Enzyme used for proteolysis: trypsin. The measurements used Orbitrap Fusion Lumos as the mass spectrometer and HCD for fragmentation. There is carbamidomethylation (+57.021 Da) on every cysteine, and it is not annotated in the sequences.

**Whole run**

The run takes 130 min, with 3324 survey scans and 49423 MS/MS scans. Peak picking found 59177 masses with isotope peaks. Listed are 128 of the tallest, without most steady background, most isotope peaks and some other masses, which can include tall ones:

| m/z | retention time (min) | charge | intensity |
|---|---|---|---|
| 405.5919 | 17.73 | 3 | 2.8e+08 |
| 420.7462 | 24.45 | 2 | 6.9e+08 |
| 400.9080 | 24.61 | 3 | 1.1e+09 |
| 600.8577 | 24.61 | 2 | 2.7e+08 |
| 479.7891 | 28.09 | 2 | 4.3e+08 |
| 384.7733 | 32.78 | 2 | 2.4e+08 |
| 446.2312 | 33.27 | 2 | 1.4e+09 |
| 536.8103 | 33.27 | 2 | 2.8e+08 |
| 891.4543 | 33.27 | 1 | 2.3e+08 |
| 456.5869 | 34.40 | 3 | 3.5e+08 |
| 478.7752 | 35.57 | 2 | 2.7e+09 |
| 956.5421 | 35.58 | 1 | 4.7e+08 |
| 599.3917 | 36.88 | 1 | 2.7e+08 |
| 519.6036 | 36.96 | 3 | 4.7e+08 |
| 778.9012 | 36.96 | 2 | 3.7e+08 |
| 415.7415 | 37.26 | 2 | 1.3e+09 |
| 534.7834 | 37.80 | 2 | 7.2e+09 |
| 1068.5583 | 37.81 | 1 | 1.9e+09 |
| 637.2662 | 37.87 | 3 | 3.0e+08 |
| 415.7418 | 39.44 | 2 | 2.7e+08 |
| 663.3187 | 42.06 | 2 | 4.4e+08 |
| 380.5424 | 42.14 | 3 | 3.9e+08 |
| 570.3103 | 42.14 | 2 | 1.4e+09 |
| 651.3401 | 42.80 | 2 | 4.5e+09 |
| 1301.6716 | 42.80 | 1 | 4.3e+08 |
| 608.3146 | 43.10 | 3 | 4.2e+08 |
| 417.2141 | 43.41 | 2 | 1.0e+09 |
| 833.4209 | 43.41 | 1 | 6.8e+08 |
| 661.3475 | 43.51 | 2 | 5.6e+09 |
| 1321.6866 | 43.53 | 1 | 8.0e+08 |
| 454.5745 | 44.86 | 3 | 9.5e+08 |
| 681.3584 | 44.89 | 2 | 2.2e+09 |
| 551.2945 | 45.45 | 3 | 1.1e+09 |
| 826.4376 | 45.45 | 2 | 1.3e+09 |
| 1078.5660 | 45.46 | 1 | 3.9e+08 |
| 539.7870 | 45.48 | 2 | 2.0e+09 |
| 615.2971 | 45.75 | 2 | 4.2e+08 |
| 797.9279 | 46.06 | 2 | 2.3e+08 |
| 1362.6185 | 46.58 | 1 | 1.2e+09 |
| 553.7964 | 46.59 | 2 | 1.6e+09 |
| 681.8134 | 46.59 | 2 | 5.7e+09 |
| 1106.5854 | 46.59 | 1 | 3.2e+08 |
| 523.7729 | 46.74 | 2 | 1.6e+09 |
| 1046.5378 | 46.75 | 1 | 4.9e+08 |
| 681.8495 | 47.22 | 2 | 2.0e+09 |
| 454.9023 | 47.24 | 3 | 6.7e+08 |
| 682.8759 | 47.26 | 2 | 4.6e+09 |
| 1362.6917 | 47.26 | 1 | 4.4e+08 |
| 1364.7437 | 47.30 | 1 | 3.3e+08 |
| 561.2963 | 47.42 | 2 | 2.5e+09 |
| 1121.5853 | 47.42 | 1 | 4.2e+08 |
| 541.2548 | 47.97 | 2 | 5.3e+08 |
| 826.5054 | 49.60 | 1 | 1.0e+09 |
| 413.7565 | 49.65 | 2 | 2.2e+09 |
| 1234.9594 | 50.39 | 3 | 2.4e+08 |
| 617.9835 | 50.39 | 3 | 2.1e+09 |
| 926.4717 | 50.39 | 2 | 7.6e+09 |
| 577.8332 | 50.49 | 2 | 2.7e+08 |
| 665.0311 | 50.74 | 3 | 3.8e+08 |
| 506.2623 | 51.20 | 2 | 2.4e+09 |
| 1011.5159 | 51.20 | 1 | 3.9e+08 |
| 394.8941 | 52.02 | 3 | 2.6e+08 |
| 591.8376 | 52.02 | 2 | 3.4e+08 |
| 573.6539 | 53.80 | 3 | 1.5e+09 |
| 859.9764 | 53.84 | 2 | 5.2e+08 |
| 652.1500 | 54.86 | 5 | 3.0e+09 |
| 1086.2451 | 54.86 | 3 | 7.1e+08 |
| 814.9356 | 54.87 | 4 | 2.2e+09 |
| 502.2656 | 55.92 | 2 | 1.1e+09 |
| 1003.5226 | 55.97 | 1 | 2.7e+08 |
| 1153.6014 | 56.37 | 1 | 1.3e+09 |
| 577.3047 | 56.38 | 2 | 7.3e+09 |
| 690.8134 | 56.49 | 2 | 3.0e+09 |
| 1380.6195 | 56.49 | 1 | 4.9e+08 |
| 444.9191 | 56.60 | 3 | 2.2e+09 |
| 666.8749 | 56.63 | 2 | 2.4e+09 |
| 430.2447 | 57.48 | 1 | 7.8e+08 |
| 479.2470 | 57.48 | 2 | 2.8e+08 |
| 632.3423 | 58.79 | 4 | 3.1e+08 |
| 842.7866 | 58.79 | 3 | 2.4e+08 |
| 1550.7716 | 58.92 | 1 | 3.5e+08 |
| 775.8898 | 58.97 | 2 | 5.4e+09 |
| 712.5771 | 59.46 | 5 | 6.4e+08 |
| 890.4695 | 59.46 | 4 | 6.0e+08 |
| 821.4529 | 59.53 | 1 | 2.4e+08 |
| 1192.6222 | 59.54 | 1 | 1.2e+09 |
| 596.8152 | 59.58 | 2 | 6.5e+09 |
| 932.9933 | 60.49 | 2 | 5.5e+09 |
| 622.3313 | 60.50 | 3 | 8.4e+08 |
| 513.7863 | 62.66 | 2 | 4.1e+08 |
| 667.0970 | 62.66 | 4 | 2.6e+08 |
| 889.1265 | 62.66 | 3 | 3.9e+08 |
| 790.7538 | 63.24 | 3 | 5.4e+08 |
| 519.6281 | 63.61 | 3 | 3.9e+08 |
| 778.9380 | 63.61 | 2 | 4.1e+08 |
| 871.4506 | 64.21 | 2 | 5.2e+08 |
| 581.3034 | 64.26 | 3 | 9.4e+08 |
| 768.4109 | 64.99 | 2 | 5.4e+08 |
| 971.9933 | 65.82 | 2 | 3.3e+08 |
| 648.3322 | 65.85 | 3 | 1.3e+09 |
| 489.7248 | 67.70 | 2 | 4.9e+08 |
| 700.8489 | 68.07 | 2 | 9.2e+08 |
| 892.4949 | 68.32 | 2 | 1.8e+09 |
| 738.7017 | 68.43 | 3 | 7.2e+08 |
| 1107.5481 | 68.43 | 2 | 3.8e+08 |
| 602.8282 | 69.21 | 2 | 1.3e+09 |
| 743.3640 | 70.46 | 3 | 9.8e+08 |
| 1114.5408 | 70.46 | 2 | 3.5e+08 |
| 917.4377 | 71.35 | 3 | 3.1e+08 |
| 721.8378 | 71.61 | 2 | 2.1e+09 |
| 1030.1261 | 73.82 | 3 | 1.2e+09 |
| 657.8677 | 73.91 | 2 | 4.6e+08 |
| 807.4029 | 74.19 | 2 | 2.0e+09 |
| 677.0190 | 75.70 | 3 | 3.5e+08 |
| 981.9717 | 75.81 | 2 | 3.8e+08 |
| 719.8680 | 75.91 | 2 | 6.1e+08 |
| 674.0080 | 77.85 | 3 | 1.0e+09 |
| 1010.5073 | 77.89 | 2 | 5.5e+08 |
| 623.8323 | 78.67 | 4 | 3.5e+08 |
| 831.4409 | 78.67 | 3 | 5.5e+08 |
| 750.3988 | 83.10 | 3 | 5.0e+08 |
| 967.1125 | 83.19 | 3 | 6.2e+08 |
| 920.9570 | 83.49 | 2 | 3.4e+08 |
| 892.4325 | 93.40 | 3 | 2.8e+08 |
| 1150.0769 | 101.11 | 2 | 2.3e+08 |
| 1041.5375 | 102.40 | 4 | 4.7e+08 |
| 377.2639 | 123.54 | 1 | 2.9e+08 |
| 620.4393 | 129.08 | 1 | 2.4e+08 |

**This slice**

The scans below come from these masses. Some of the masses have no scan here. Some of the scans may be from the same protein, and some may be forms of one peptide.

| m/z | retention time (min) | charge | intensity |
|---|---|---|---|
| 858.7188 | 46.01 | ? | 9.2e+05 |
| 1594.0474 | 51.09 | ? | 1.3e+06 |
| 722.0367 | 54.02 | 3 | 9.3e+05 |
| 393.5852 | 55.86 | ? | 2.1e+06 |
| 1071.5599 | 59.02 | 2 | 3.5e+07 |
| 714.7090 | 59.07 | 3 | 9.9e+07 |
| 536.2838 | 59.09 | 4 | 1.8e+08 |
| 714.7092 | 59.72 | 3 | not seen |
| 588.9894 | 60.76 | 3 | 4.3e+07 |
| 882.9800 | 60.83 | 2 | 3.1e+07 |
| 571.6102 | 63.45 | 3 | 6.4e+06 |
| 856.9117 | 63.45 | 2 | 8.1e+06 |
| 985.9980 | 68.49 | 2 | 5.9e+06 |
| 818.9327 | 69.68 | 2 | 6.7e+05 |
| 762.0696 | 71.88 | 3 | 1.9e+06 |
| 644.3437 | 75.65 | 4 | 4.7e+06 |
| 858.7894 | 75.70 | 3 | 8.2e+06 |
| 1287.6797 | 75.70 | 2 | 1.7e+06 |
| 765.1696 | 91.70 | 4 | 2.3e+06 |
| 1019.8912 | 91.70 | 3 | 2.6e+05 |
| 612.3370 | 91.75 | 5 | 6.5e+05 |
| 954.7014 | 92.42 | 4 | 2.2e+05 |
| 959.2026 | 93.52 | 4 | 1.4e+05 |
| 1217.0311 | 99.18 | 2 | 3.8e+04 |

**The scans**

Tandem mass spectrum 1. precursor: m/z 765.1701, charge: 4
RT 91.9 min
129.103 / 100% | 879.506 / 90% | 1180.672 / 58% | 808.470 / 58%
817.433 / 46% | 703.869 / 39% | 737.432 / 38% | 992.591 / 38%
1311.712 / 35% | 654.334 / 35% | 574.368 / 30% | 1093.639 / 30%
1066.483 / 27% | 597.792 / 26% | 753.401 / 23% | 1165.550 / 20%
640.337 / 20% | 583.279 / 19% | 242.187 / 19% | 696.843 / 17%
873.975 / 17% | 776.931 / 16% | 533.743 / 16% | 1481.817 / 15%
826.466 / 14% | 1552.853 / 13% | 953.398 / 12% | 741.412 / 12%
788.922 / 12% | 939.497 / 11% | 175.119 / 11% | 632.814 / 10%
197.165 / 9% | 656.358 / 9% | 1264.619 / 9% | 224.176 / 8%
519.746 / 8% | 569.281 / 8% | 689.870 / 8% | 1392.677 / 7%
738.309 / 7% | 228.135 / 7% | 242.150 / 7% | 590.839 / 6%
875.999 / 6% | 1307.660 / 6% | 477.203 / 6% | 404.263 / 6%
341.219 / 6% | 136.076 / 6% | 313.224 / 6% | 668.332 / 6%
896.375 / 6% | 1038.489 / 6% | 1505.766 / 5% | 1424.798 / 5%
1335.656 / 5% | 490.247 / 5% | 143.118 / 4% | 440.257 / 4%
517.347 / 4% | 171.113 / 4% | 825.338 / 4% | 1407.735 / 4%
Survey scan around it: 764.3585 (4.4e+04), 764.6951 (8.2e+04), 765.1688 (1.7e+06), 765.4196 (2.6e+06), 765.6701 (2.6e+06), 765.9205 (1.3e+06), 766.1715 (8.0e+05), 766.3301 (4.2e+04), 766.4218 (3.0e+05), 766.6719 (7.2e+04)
Top candidate: KLPETGTHDSAGLVVAGLMSTLAAYGLTKR [99%]
Peak assignments: 175.119 y1+, 404.263 y3+, 517.347 y4+, 574.368 y5+, 737.432 y6+, 808.470 y7+, 879.506 y8+, 440.257 y8++, 992.591 y9+, 1093.639 y10+, 1180.672 y11+, 590.839 y11++, 1311.712 y12+, 656.358 y12++, 1424.798 y13+, 1481.817 y14+, 741.412 y14++, 1552.853 y15+, 776.931 y15++, 826.466 y16++, 875.999 y17++, 242.187 b2+, 490.247 b9++, 569.281 b11++, 597.792 b12++, 1307.660 b13+, 654.334 b13++, 703.869 b14++, 753.401 b15++, 788.922 b16++, 817.433 b17++, 873.975 b18++, 939.497 b19++, 224.176 b2-H2O+, 143.118 internal GL-CO, 171.113 internal GL, 228.135 internal VAG, 242.150 internal AGL, 341.219 internal AGLV, 136.076 immonium Y

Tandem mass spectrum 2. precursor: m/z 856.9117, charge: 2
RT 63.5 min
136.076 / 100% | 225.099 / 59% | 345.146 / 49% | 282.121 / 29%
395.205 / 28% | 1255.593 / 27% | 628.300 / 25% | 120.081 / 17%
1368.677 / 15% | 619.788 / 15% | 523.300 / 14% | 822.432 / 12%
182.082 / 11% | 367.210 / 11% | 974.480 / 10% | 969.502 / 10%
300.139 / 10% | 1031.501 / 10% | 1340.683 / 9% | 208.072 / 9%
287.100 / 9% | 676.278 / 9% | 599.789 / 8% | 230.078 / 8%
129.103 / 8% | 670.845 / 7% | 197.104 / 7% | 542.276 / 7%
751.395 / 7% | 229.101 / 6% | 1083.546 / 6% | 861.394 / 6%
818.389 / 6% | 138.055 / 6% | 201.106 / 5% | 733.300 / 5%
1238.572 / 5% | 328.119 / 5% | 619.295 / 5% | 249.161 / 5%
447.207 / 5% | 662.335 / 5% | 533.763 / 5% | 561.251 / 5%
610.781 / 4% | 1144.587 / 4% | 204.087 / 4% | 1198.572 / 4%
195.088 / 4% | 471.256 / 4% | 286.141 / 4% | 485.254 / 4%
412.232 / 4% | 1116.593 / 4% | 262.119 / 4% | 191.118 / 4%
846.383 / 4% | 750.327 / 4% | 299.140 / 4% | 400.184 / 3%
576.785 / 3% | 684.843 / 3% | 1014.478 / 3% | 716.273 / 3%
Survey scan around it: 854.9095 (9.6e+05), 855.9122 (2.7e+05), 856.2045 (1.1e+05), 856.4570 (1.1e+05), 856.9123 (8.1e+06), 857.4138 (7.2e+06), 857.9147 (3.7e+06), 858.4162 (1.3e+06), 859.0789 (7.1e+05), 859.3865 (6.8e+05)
Top candidate: SHGLKPMAFNDGIYY [99%]
Peak assignments: 182.082 y1+, 345.146 y2+, 225.099 b2+, 282.121 b3+, 395.205 b4+, 523.300 b5+, 751.395 b7+, 822.432 b8+, 969.502 b9+, 485.254 b9++, 1083.546 b10+, 542.276 b10++, 1198.572 b11+, 599.789 b11++, 1255.593 b12+, 628.300 b12++, 1368.677 b13+, 684.843 b13++, 533.763 b10-NH3++, 1238.572 b12-NH3+, 619.295 b12-H2O++, 619.788 b12-NH3++, 197.104 a2+, 367.210 a4+, 1340.683 a13+, 195.088 internal HG, 201.106 internal PM-CO, 229.101 internal PM, 230.078 internal ND, 262.119 internal FN, 286.141 internal DGI, 287.100 internal NDG, 300.139 internal PMA, 400.184 internal NDGI, 447.207 internal PMAF, 561.251 internal PMAFN, 676.278 internal PMAFND, 120.081 immonium F, 136.076 immonium Y

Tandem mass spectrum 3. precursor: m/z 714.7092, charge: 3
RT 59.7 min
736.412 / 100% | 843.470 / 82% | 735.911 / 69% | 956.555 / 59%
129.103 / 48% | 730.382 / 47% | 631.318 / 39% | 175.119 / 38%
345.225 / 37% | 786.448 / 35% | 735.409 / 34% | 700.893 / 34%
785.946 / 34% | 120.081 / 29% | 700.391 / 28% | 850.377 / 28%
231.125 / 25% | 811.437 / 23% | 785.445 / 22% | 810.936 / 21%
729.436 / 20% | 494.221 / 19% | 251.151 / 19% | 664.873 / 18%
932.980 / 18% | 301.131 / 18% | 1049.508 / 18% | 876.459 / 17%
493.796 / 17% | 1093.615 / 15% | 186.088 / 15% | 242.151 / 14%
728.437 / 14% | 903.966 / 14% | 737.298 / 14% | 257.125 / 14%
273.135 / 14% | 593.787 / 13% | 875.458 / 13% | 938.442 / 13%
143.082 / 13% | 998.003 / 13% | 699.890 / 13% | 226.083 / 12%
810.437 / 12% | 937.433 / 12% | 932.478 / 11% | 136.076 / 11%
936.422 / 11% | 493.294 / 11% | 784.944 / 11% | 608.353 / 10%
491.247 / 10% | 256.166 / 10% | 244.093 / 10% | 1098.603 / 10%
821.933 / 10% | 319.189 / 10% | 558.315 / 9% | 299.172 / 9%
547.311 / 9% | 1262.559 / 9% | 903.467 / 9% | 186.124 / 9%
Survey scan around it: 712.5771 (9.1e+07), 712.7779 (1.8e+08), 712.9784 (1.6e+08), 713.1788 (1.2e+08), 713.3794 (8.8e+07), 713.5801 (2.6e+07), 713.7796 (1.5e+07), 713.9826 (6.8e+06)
Top candidate: AKHYGYTDLHLLVGNDGLR [99%]
Peak assignments: 175.119 y1+, 345.225 y3+, 631.318 y6+, 730.382 y7+, 843.470 y8+, 956.555 y9+, 1093.615 y10+, 547.311 y10++, 821.933 y15++, 903.467 y16++, 936.422 b8+, 1049.508 b9+, 593.787 b10++, 319.189 b3-H2O+, 136.076 immonium Y, 903.966 y16++ isotope, 937.433 b8+ isotope, 938.442 b8+ 2nd isotope

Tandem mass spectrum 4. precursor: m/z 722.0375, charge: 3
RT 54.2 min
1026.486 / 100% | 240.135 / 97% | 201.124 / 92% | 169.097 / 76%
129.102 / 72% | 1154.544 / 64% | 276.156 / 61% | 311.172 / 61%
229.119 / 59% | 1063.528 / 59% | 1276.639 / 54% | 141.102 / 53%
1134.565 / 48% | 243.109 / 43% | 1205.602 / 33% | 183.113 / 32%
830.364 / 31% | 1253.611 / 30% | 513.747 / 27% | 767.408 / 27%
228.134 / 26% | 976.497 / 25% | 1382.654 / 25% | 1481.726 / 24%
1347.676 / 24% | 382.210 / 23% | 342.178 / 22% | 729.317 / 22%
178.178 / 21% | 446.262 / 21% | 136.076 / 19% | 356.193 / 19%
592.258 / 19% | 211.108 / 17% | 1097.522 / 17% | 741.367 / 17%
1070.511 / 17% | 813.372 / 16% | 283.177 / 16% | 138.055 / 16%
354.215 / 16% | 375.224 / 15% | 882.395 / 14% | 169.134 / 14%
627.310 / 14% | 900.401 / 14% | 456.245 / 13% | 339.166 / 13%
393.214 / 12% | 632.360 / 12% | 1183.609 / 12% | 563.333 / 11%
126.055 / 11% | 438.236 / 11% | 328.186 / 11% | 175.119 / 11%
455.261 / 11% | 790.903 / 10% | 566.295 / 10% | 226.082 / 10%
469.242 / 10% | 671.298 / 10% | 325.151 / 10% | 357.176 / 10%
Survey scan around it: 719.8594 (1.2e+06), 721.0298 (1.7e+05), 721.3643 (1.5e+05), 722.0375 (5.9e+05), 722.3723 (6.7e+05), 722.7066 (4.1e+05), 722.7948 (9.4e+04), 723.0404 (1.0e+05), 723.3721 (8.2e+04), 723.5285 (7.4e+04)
Top candidate: EVINQVVEVGAPVTHKGDESG [99%]
Peak assignments: 592.258 y6+, 729.317 y7+, 830.364 y8+, 1026.486 y10+, 513.747 y10++, 1097.522 y11+, 1154.544 y12+, 1253.611 y13+, 627.310 y13++, 1382.654 y14+, 1481.726 y15+, 741.367 y15++, 790.903 y16++, 229.119 b2+, 456.245 b4+, 211.108 b2-H2O+, 438.236 b4-H2O+, 566.295 b5-H2O+, 201.124 a2+, 228.134 internal VGA, 328.186 internal VVE, 342.178 internal NQV, 356.193 internal INQ, 357.176 internal EVGA, 455.261 internal VINQ, 563.333 internal PVTHK

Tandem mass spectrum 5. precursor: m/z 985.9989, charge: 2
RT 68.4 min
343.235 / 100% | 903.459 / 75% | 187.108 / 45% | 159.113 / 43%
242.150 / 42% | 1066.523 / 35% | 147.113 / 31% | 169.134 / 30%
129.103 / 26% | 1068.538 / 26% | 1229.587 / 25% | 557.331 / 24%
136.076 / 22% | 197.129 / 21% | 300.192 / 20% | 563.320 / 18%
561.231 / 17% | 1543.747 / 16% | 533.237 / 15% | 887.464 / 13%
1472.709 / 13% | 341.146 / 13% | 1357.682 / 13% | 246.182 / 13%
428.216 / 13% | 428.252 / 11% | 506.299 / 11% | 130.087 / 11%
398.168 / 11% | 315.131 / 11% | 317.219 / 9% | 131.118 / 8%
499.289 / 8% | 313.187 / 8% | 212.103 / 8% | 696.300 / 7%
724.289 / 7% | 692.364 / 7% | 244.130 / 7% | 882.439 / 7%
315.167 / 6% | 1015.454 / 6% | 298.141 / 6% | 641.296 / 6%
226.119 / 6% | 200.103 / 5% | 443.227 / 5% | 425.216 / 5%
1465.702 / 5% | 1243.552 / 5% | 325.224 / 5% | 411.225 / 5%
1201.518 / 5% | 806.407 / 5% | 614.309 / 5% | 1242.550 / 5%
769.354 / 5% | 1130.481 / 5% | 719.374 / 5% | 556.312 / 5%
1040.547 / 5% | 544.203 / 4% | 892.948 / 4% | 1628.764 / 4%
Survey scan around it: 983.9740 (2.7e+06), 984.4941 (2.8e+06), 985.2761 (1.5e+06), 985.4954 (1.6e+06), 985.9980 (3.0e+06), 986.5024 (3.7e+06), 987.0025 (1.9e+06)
Top candidate: SVLQADKYYPNEGYPVK [99%]
Peak assignments: 147.113 y1+, 246.182 y2+, 343.235 y3+, 506.299 y4+, 563.320 y5+, 692.364 y6+, 806.407 y7+, 903.459 y8+, 1066.523 y9+, 1229.587 y10+, 1357.682 y11+, 1472.709 y12+, 1543.747 y13+, 892.948 y15++, 187.108 b2+, 300.192 b3+, 428.252 b4+, 499.289 b5+, 1068.538 b9+, 1465.702 b13+, 1628.764 b14+, 129.103 y1-H2O+, 130.087 y1-NH3+, 325.224 y3-H2O+, 443.227 y8-H2O++, 411.225 b4-NH3+, 887.464 b8-H2O+, 159.113 a2+, 1040.547 a9+, 169.134 internal PV-CO, 197.129 internal PV, 200.103 internal QA, 212.103 internal PN, 242.150 internal LQ, 244.130 internal DK, 313.187 internal LQA, 315.131 internal QAD, 315.167 internal ADK, 341.146 internal PNE, 398.168 internal PNEG, 428.216 internal LQAD, 561.231 internal PNEGY, 136.076 immonium Y

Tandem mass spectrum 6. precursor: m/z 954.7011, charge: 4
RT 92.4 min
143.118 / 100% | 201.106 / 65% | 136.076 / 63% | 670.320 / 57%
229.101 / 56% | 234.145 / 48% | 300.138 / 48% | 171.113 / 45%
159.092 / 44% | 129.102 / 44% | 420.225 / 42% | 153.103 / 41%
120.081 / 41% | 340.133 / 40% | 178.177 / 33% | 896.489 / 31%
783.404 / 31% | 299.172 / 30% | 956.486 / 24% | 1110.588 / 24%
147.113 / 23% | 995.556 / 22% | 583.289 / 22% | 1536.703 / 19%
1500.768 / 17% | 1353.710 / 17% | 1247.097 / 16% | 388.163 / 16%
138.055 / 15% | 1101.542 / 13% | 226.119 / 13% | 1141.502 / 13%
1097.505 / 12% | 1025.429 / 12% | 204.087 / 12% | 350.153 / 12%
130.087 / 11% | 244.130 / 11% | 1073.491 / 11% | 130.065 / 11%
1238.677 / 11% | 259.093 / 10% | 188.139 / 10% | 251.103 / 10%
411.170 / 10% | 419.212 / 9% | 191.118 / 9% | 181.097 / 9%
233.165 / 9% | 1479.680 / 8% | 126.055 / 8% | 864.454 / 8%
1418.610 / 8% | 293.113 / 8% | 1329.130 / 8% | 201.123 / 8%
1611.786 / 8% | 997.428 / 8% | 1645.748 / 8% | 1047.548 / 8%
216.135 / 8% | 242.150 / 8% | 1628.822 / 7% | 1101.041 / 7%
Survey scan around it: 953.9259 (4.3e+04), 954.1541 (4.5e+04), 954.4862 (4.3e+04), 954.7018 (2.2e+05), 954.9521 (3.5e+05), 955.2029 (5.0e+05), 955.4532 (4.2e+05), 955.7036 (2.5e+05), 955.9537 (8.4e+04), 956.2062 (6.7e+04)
Top candidate: GLQPMAFND[Dehydrated]GFYYEDKDDVQFDKDVLISYWSK [75%]
Peak assignments: 147.113 y1+, 234.145 y2+, 420.225 y3+, 583.289 y4+, 670.320 y5+, 783.404 y6+, 896.489 y7+, 995.556 y8+, 1110.588 y9+, 1238.677 y10+, 1353.710 y11+, 1500.768 y12+, 1628.822 y13+, 864.454 y14++, 1101.041 y18++, 1247.097 y20++, 1073.491 y26+++, 171.113 b2+, 299.172 b3+, 129.102 y1-H2O+, 130.087 y1-NH3+, 216.135 y2-H2O+, 153.103 b2-H2O+, 143.118 a2+, 201.106 internal PM-CO, 201.123 internal IS, 226.119 internal QP, 229.101 internal PM, 242.150 internal LQ, 244.130 internal DK, 251.103 internal SY, 293.113 internal YE, 300.138 internal PMA, 350.153 internal YW, 120.081 immonium F, 136.076 immonium Y, 159.092 immonium W, 1101.542 y18++ isotope

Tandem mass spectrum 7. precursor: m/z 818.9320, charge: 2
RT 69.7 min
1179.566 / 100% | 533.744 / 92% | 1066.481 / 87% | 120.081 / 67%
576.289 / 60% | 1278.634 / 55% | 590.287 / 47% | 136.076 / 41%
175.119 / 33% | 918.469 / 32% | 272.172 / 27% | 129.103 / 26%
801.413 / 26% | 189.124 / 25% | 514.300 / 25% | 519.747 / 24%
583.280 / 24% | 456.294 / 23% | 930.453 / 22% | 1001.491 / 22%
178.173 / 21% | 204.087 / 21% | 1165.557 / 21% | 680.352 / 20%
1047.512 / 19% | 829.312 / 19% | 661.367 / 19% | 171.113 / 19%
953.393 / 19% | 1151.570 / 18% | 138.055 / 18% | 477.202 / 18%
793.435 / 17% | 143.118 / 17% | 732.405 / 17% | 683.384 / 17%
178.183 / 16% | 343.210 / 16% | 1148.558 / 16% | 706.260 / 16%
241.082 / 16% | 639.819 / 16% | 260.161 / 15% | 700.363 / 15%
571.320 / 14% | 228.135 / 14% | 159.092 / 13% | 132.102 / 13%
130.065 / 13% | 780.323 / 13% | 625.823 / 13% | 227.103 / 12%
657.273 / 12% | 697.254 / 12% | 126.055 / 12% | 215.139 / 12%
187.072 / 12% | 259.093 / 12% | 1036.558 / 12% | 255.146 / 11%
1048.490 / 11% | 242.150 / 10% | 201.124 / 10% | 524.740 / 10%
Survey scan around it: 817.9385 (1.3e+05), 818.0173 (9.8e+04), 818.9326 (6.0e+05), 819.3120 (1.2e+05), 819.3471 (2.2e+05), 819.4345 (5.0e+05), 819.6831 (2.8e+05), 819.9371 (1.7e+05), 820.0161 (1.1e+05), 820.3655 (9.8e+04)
Top candidate: LPETGTHDSAGLVVAGL [85%]
Peak assignments: 132.102 y1+, 189.124 y2+, 260.161 y3+, 1066.481 b11+, 533.744 b11++, 1179.566 b12+, 590.287 b12++, 1278.634 b13+, 639.819 b13++, 171.113 y2-H2O+, 242.150 y3-H2O+, 524.740 b11-H2O++, 680.352 b14-H2O++, 1151.570 a12+, 228.135 internal VAG

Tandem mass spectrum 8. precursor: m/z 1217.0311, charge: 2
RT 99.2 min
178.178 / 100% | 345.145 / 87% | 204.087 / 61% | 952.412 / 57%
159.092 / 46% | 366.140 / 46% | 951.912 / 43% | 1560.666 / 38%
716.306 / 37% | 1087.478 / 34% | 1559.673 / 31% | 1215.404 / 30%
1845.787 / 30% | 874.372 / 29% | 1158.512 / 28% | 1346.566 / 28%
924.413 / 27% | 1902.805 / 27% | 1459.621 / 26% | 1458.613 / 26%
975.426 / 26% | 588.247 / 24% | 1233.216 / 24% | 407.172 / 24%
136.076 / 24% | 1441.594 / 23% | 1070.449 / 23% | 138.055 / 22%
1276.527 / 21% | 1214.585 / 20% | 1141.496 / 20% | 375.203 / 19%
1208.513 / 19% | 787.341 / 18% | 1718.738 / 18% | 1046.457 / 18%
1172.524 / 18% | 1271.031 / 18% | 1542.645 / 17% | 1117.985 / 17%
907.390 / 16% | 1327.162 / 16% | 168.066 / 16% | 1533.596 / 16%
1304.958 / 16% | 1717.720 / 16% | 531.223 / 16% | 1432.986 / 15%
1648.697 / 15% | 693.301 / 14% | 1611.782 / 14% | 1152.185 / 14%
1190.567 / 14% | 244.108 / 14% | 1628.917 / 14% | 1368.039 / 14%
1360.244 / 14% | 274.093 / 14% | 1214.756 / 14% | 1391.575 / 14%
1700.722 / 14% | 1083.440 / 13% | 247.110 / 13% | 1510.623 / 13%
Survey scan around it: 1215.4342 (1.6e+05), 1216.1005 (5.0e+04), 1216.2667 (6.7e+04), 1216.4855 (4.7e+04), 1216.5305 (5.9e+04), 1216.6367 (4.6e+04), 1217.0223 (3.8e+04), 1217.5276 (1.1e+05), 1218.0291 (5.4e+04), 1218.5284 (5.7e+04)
Top candidate: IFNFGTDEYANDATSAQGWYY [99%]
Peak assignments: 345.145 y2+, 531.223 y3+, 588.247 y4+, 716.306 y5+, 787.341 y6+, 874.372 y7+, 975.426 y8+, 1046.457 y9+, 1346.566 y12+, 375.203 b3+, 924.413 b8+, 1087.478 b9+, 1158.512 b10+, 1458.613 b13+, 1559.673 b14+, 1717.720 b16+, 1845.787 b17+, 1902.805 b18+, 907.390 b8-NH3+, 1070.449 b9-NH3+, 1141.496 b10-NH3+, 1441.594 b13-NH3+, 1542.645 b14-NH3+, 1700.722 b16-NH3+, 1208.513 parent-NH3++, 244.108 internal GW, 407.172 internal GWY, 136.076 immonium Y, 159.092 immonium W, 1459.621 b13+ isotope, 1560.666 b14+ isotope, 1718.738 b16+ isotope

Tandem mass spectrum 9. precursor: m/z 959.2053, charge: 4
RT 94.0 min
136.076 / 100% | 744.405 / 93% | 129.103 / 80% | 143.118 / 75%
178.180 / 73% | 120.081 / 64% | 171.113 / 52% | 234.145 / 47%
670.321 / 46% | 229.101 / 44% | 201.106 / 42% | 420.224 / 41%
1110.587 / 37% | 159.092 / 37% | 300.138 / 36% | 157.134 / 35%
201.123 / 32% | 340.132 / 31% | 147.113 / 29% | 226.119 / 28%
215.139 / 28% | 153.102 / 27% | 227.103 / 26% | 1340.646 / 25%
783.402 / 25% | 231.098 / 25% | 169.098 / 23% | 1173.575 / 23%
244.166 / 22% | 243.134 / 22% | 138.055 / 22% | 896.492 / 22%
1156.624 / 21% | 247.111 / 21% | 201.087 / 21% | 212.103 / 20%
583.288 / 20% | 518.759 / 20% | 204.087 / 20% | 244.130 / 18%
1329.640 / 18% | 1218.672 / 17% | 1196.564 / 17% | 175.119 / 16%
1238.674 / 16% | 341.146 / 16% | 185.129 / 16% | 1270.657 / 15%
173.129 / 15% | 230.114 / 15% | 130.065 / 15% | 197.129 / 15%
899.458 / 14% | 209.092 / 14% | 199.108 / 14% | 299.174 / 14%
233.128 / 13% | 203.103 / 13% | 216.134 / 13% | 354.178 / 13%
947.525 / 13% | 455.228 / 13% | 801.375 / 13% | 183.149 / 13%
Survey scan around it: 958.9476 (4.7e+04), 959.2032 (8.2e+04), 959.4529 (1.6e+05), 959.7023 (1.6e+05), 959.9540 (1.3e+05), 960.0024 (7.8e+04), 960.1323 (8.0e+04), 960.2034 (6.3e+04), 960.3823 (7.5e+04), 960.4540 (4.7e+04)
Top candidate: GLQPMAFNDGFYYEDKDDVQFDKDVLISYWSK [90%]
Peak assignments: 147.113 y1+, 234.145 y2+, 420.224 y3+, 583.288 y4+, 670.321 y5+, 783.402 y6+, 896.492 y7+, 1110.587 y9+, 1238.674 y10+, 171.113 b2+, 299.174 b3+, 129.103 y1-H2O+, 216.134 y2-H2O+, 153.102 b2-H2O+, 143.118 a2+, 300.138 internal PMA, 120.081 immonium F, 136.076 immonium Y, 159.092 immonium W

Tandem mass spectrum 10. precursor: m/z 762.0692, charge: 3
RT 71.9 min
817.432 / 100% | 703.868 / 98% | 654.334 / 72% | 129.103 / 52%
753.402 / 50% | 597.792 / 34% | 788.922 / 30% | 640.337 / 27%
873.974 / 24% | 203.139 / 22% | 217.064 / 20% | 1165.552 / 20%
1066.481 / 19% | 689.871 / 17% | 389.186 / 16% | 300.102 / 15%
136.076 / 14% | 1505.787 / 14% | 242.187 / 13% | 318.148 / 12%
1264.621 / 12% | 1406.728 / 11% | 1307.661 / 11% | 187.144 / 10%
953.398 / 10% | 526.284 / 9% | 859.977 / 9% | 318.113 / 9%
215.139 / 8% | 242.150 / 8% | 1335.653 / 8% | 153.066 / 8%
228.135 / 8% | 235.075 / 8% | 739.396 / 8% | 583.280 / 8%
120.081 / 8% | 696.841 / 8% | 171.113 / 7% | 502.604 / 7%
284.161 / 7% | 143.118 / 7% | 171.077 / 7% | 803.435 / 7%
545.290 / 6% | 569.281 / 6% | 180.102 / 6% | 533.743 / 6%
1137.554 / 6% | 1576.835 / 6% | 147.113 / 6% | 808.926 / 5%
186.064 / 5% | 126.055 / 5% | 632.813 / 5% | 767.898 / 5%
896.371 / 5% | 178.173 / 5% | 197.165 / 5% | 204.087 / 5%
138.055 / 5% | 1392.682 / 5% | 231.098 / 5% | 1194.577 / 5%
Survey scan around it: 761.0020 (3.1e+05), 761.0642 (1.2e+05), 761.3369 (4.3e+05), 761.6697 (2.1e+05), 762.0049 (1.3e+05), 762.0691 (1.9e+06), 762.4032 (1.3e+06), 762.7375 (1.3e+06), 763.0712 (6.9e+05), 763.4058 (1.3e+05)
Against scan 1, the neutral mass is about 773.47 Da lighter. Recurring here: scan 1's b12++, b13+, b13++, b14++, b15++, b16++, b17++ and b18++.
Top candidate: KLPETGTHDSAGLVVAGLM[Oxidation]STLA [90%]
Peak assignments: 203.139 y2+, 242.187 b2+, 1137.554 b11+, 569.281 b11++, 1194.577 b12+, 597.792 b12++, 1307.661 b13+, 654.334 b13++, 1406.728 b14+, 703.868 b14++, 1505.787 b15+, 753.402 b15++, 1576.835 b16+, 788.922 b16++, 817.432 b17++, 873.974 b18++, 808.926 b17-NH3++, 143.118 internal GL-CO, 171.113 internal GL, 187.144 internal TL-CO, 215.139 internal TL, 217.064 internal M[Oxidation]S-H2O, 228.135 internal VAG, 231.098 internal ET, 235.075 internal M[Oxidation]S, 242.150 internal AGL, 318.148 internal GLM[Oxidation], 389.186 internal AGLM[Oxidation]

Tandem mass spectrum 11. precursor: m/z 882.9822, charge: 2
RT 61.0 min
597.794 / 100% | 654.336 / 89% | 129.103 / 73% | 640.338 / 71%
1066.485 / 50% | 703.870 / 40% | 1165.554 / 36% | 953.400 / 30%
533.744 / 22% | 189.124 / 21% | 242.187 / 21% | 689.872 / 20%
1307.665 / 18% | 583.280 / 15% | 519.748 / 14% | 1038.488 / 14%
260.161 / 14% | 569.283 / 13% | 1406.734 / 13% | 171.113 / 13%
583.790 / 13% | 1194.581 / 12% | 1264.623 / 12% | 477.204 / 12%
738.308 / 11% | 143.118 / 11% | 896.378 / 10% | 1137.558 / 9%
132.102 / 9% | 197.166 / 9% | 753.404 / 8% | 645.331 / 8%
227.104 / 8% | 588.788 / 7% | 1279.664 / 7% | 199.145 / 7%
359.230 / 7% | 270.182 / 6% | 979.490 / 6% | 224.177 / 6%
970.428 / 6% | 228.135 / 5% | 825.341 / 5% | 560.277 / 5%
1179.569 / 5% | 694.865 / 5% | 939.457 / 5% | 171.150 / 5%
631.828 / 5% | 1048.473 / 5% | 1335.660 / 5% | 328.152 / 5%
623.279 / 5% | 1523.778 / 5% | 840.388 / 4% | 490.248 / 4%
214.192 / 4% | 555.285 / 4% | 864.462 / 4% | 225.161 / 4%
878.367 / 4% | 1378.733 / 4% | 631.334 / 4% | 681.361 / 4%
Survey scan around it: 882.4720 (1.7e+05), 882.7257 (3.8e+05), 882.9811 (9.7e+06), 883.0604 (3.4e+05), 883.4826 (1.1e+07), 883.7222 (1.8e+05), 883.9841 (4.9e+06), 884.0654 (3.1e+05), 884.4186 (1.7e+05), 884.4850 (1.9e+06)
Compared with scan 7, this peptide measures about 128.10 Da heavier. Recurring here: scan 7's y1+, y2+ and y3+. Moved by the same mass, divided by the ion's charge: scan 7's b11+ to 1194.581 (b12+ here), b11++ to 597.794 (b12++ here), b12+ to 1307.665 (b13+ here), b12++ to 654.336 (b13++ here), b13+ to 1406.734 (b14+ here).
Top candidate: KLPETGTHDSAGLVVAGL [99%]
Peak assignments: 132.102 y1+, 189.124 y2+, 260.161 y3+, 359.230 y4+, 1523.778 y16+, 242.187 b2+, 864.462 b8+, 979.490 b9+, 490.248 b9++, 1137.558 b11+, 569.283 b11++, 1194.581 b12+, 597.794 b12++, 1307.665 b13+, 654.336 b13++, 1406.734 b14+, 703.870 b14++, 753.404 b15++, 171.113 y2-H2O+, 1279.664 y14-H2O+, 640.338 y14-H2O++, 224.177 b2-H2O+, 225.161 b2-NH3+, 560.277 b11-H2O++, 588.788 b12-H2O++, 645.331 b13-H2O++, 694.865 b14-H2O++, 214.192 a2+, 1378.733 a14+, 171.150 internal VV-CO, 199.145 internal VV, 227.104 internal PE, 228.135 internal VAG, 270.182 internal GLV, 328.152 internal PET, 623.279 internal PETGTH

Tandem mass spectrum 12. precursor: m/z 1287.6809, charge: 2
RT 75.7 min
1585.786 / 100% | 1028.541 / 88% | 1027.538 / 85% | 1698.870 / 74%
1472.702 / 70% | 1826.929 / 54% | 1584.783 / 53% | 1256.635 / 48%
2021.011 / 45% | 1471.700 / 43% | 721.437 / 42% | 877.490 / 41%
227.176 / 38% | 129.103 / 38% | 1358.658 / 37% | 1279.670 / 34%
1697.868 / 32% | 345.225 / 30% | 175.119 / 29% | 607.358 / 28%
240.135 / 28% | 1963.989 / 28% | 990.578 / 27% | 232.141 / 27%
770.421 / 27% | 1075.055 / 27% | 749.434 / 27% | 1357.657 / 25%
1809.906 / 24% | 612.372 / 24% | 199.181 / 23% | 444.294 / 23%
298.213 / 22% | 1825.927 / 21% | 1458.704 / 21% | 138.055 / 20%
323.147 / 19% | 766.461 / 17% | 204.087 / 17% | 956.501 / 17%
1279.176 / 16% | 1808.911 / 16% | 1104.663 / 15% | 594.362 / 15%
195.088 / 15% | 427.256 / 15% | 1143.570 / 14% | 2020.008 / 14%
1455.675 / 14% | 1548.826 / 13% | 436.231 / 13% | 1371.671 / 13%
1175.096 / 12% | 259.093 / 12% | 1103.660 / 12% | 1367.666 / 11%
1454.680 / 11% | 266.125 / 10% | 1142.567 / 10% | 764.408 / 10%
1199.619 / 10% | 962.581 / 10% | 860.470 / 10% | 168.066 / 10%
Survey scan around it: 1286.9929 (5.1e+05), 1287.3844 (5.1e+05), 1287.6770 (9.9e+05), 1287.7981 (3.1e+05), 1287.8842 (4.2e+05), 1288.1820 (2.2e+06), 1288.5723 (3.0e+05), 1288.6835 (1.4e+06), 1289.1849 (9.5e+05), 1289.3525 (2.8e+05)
Top candidate: LLAEKGHQILNTNDAWYYVLGR [99%]
Peak assignments: 175.119 y1+, 232.141 y2+, 345.225 y3+, 444.294 y4+, 607.358 y5+, 770.421 y6+, 956.501 y7+, 1027.538 y8+, 1142.567 y9+, 1357.657 y11+, 1471.700 y12+, 1584.783 y13+, 1697.868 y14+, 1825.927 y15+, 2020.008 y17+, 227.176 b2+, 298.213 b3+, 427.256 b4+, 612.372 b6+, 749.434 b7+, 877.490 b8+, 990.578 b9+, 1103.660 b10+, 1454.680 y12-NH3+, 1808.911 y15-NH3+, 594.362 b6-H2O+, 860.470 b8-NH3+, 199.181 a2+, 721.437 a7+, 962.581 a9+, 1279.176 parent-NH3++, 195.088 internal GH, 266.125 internal HQ, 323.147 internal GHQ, 436.231 internal GHQI, 1028.541 y8+ isotope, 1104.663 b10+ isotope, 1279.670 parent-NH3++ isotope, 1358.658 y11+ isotope, 1455.675 y12-NH3+ isotope, 1472.702 y12+ isotope, 1585.786 y13+ isotope, 1809.906 y15-NH3+ isotope

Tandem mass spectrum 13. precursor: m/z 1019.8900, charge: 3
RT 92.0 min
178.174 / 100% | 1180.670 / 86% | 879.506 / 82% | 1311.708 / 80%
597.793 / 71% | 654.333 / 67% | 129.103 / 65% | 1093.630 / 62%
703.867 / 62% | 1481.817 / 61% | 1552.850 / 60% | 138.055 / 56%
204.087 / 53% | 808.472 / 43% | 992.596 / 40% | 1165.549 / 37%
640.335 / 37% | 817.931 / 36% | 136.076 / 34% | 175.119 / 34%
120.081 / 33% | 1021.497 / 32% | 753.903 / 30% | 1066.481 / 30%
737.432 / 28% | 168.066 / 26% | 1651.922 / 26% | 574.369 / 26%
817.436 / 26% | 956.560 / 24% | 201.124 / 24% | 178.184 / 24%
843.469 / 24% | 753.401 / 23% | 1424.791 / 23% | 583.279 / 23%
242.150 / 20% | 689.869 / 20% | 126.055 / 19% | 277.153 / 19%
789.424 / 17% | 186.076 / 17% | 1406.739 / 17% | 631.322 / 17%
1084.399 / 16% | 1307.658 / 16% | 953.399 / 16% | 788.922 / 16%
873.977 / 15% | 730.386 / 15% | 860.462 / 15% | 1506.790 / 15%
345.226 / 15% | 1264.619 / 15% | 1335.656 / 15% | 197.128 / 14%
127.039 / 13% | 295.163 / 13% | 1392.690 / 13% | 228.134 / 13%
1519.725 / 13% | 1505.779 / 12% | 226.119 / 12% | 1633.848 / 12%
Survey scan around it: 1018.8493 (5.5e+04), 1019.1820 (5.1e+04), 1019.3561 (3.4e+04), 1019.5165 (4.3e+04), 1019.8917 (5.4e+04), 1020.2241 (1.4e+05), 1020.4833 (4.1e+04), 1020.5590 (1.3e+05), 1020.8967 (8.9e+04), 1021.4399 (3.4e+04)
Same neutral mass as scan 1, at another charge and at about the same time. Recurring here: scan 1's y8+, y9+, y10+, y11+, y12+, y13+, y14+ and y15+.
Top candidate: KLPETGTHDSAGLVVAGLMSTLAAYGLTKR [99%]
Peak assignments: 175.119 y1+, 574.369 y5+, 737.432 y6+, 808.472 y7+, 879.506 y8+, 992.596 y9+, 1093.630 y10+, 1180.670 y11+, 1311.708 y12+, 1424.791 y13+, 1481.817 y14+, 1552.850 y15+, 1651.922 y16+, 597.793 b12++, 1307.658 b13+, 654.333 b13++, 1406.739 b14+, 703.867 b14++, 1505.779 b15+, 753.401 b15++, 788.922 b16++, 1633.848 b17+, 817.436 b17++, 873.977 b18++, 228.134 internal VAG, 242.150 internal AGL, 136.076 immonium Y, 753.903 b15++ isotope, 789.424 b16++ isotope, 817.931 b17++ isotope, 1506.790 b15+ isotope

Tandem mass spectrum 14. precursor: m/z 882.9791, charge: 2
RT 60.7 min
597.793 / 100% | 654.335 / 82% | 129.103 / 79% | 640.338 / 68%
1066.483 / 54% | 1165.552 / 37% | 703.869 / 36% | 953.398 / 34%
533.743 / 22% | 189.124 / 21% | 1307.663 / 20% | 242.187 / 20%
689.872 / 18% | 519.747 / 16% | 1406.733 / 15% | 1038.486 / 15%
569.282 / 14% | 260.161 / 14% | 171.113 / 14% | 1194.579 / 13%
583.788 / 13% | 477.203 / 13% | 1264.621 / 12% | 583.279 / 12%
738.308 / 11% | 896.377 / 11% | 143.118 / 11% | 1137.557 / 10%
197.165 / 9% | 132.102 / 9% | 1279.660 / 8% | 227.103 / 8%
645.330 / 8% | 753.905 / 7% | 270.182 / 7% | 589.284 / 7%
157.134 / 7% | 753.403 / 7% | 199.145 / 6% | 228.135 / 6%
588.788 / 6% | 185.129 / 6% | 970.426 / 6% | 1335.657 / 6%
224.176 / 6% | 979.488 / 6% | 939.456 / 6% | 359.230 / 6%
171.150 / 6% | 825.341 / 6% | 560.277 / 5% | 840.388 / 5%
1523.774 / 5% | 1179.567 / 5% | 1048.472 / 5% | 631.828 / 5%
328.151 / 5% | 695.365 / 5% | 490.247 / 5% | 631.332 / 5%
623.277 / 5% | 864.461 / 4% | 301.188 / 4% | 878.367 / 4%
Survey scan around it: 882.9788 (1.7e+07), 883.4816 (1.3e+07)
Same precursor as scan 11 and at about the same time. The peaks in common include that scan's b14+, b14++, b15++, y1+, y2+, y3+, y4+ and y16+.
Top candidate: KLPETGTHDSAGLVVAGL [99%]
Peak assignments: 132.102 y1+, 189.124 y2+, 260.161 y3+, 359.230 y4+, 1523.774 y16+, 242.187 b2+, 864.461 b8+, 979.488 b9+, 490.247 b9++, 1137.557 b11+, 569.282 b11++, 1194.579 b12+, 597.793 b12++, 1307.663 b13+, 654.335 b13++, 1406.733 b14+, 703.869 b14++, 753.403 b15++, 171.113 y2-H2O+, 1279.660 y14-H2O+, 640.338 y14-H2O++, 224.176 b2-H2O+, 560.277 b11-H2O++, 588.788 b12-H2O++, 589.284 b12-NH3++, 645.330 b13-H2O++, 171.150 internal VV-CO, 199.145 internal VV, 227.103 internal PE, 228.135 internal VAG, 270.182 internal GLV, 328.151 internal PET, 623.277 internal PETGTH, 753.905 b15++ isotope

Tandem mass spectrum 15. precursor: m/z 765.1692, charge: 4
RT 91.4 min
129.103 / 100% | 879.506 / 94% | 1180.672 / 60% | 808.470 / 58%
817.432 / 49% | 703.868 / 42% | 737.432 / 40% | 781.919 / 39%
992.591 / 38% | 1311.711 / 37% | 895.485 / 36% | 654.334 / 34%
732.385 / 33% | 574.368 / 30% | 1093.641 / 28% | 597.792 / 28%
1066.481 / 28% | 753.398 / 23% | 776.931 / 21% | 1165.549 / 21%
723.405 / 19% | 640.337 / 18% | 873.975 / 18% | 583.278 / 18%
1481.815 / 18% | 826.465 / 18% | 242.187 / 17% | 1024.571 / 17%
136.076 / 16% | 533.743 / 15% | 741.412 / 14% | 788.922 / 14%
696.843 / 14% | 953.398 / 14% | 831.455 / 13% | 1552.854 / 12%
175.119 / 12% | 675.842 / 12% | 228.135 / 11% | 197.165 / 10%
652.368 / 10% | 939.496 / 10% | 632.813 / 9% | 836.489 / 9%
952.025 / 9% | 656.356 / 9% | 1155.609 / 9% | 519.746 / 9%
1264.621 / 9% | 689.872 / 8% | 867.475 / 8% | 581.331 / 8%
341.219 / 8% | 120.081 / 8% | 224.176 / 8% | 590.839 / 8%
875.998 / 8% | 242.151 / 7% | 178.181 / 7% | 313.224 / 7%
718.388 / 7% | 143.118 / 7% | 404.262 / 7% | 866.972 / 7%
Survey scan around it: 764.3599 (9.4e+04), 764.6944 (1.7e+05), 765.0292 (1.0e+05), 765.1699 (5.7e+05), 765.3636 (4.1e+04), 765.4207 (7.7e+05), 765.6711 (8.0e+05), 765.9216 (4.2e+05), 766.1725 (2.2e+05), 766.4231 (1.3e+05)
The same neutral mass as scan 13, in a different charge state. The peaks in common include that scan's y7+, y8+, y9+, y10+, y11+, y12+, y14+ and y15+.
Top candidate: KLPETGTHDSAGLVVAGLMSTLAAYGLTKR [99%]
Peak assignments: 175.119 y1+, 404.262 y3+, 574.368 y5+, 737.432 y6+, 808.470 y7+, 879.506 y8+, 992.591 y9+, 1093.641 y10+, 1180.672 y11+, 590.839 y11++, 1311.711 y12+, 656.356 y12++, 1481.815 y14+, 741.412 y14++, 1552.854 y15+, 776.931 y15++, 826.465 y16++, 875.998 y17++, 242.187 b2+, 597.792 b12++, 654.334 b13++, 703.868 b14++, 753.398 b15++, 788.922 b16++, 817.432 b17++, 873.975 b18++, 939.496 b19++, 224.176 b2-H2O+, 228.135 internal VAG, 242.151 internal AGL, 341.219 internal AGLV, 136.076 immonium Y

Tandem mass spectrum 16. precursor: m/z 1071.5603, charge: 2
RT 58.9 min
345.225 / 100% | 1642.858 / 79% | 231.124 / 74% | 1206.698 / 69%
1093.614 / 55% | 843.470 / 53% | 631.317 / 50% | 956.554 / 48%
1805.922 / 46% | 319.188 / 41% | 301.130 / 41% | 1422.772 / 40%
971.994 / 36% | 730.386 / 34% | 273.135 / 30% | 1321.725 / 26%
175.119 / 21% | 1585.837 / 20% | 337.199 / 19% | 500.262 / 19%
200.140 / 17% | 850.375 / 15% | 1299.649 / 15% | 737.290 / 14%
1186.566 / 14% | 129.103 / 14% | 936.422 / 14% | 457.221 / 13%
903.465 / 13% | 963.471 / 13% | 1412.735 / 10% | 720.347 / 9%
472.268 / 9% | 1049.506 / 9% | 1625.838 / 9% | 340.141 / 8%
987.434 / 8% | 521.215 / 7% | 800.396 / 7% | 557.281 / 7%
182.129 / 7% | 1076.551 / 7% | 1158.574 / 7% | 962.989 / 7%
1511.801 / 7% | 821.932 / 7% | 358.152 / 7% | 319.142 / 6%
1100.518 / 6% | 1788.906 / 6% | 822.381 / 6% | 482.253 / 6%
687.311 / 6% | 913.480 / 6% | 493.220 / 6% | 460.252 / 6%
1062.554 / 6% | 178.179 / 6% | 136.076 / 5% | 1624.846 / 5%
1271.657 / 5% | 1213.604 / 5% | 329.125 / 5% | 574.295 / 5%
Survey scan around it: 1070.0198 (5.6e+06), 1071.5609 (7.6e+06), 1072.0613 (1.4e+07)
Same neutral mass as scan 3, at another charge. Recurring here: scan 3's y3+, y6+, y7+, y8+, y9+, y10+, y15++ and y16++.
Top candidate: AKHYGYTDLHLLVGNDGLR [99%]
Peak assignments: 175.119 y1+, 345.225 y3+, 460.252 y4+, 574.295 y5+, 631.317 y6+, 730.386 y7+, 843.470 y8+, 956.554 y9+, 1093.614 y10+, 1206.698 y11+, 1321.725 y12+, 1422.772 y13+, 1585.837 y14+, 1642.858 y15+, 821.932 y15++, 1805.922 y16+, 903.465 y16++, 971.994 y17++, 200.140 b2+, 337.199 b3+, 500.262 b4+, 557.281 b5+, 720.347 b6+, 936.422 b8+, 1049.506 b9+, 1186.566 b10+, 1299.649 b11+, 1412.735 b12+, 1511.801 b13+, 1624.846 y15-H2O+, 1625.838 y15-NH3+, 1788.906 y16-NH3+, 962.989 y17-H2O++, 182.129 b2-H2O+, 319.188 b3-H2O+, 482.253 b4-H2O+, 472.268 a4+, 1158.574 a10+, 1271.657 a11+, 1062.554 parent-H2O++, 273.135 internal HY-CO, 301.130 internal HY, 358.152 internal HYG, 521.215 internal HYGY, 136.076 immonium Y

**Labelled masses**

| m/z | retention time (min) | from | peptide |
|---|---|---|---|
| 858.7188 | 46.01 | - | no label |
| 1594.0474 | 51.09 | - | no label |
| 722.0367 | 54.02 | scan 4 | EVINQVVEVGAPVTHKGDESG |
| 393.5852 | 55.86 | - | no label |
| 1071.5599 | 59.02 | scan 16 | AKHYGYTDLHLLVGNDGLR |
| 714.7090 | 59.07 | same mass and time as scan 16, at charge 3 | AKHYGYTDLHLLVGNDGLR |
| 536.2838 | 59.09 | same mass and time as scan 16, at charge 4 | AKHYGYTDLHLLVGNDGLR |
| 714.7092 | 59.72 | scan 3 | AKHYGYTDLHLLVGNDGLR |
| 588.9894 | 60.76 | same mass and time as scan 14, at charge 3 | KLPETGTHDSAGLVVAGL |
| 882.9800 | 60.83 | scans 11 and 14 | KLPETGTHDSAGLVVAGL |
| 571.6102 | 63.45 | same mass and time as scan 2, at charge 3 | SHGLKPMAFNDGIYY |
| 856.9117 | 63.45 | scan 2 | SHGLKPMAFNDGIYY |
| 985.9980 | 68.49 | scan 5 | SVLQADKYYPNEGYPVK |
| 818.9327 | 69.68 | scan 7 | LPETGTHDSAGLVVAGL |
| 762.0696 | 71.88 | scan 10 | KLPETGTHDSAGLVVAGLM[Oxidation]STLA |
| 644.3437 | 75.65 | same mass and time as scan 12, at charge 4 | LLAEKGHQILNTNDAWYYVLGR |
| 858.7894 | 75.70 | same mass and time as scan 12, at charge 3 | LLAEKGHQILNTNDAWYYVLGR |
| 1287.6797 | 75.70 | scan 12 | LLAEKGHQILNTNDAWYYVLGR |
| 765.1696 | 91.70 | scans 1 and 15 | KLPETGTHDSAGLVVAGLMSTLAAYGLTKR |
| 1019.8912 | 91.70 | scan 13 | KLPETGTHDSAGLVVAGLMSTLAAYGLTKR |
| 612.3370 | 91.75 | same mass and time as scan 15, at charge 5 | KLPETGTHDSAGLVVAGLMSTLAAYGLTKR |
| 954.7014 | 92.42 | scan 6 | GLQPMAFND[Dehydrated]GFYYEDKDDVQFDKDVLISYWSK (uncertain) |
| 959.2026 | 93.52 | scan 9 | GLQPMAFNDGFYYEDKDDVQFDKDVLISYWSK |
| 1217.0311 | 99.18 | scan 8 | IFNFGTDEYANDATSAQGWYY |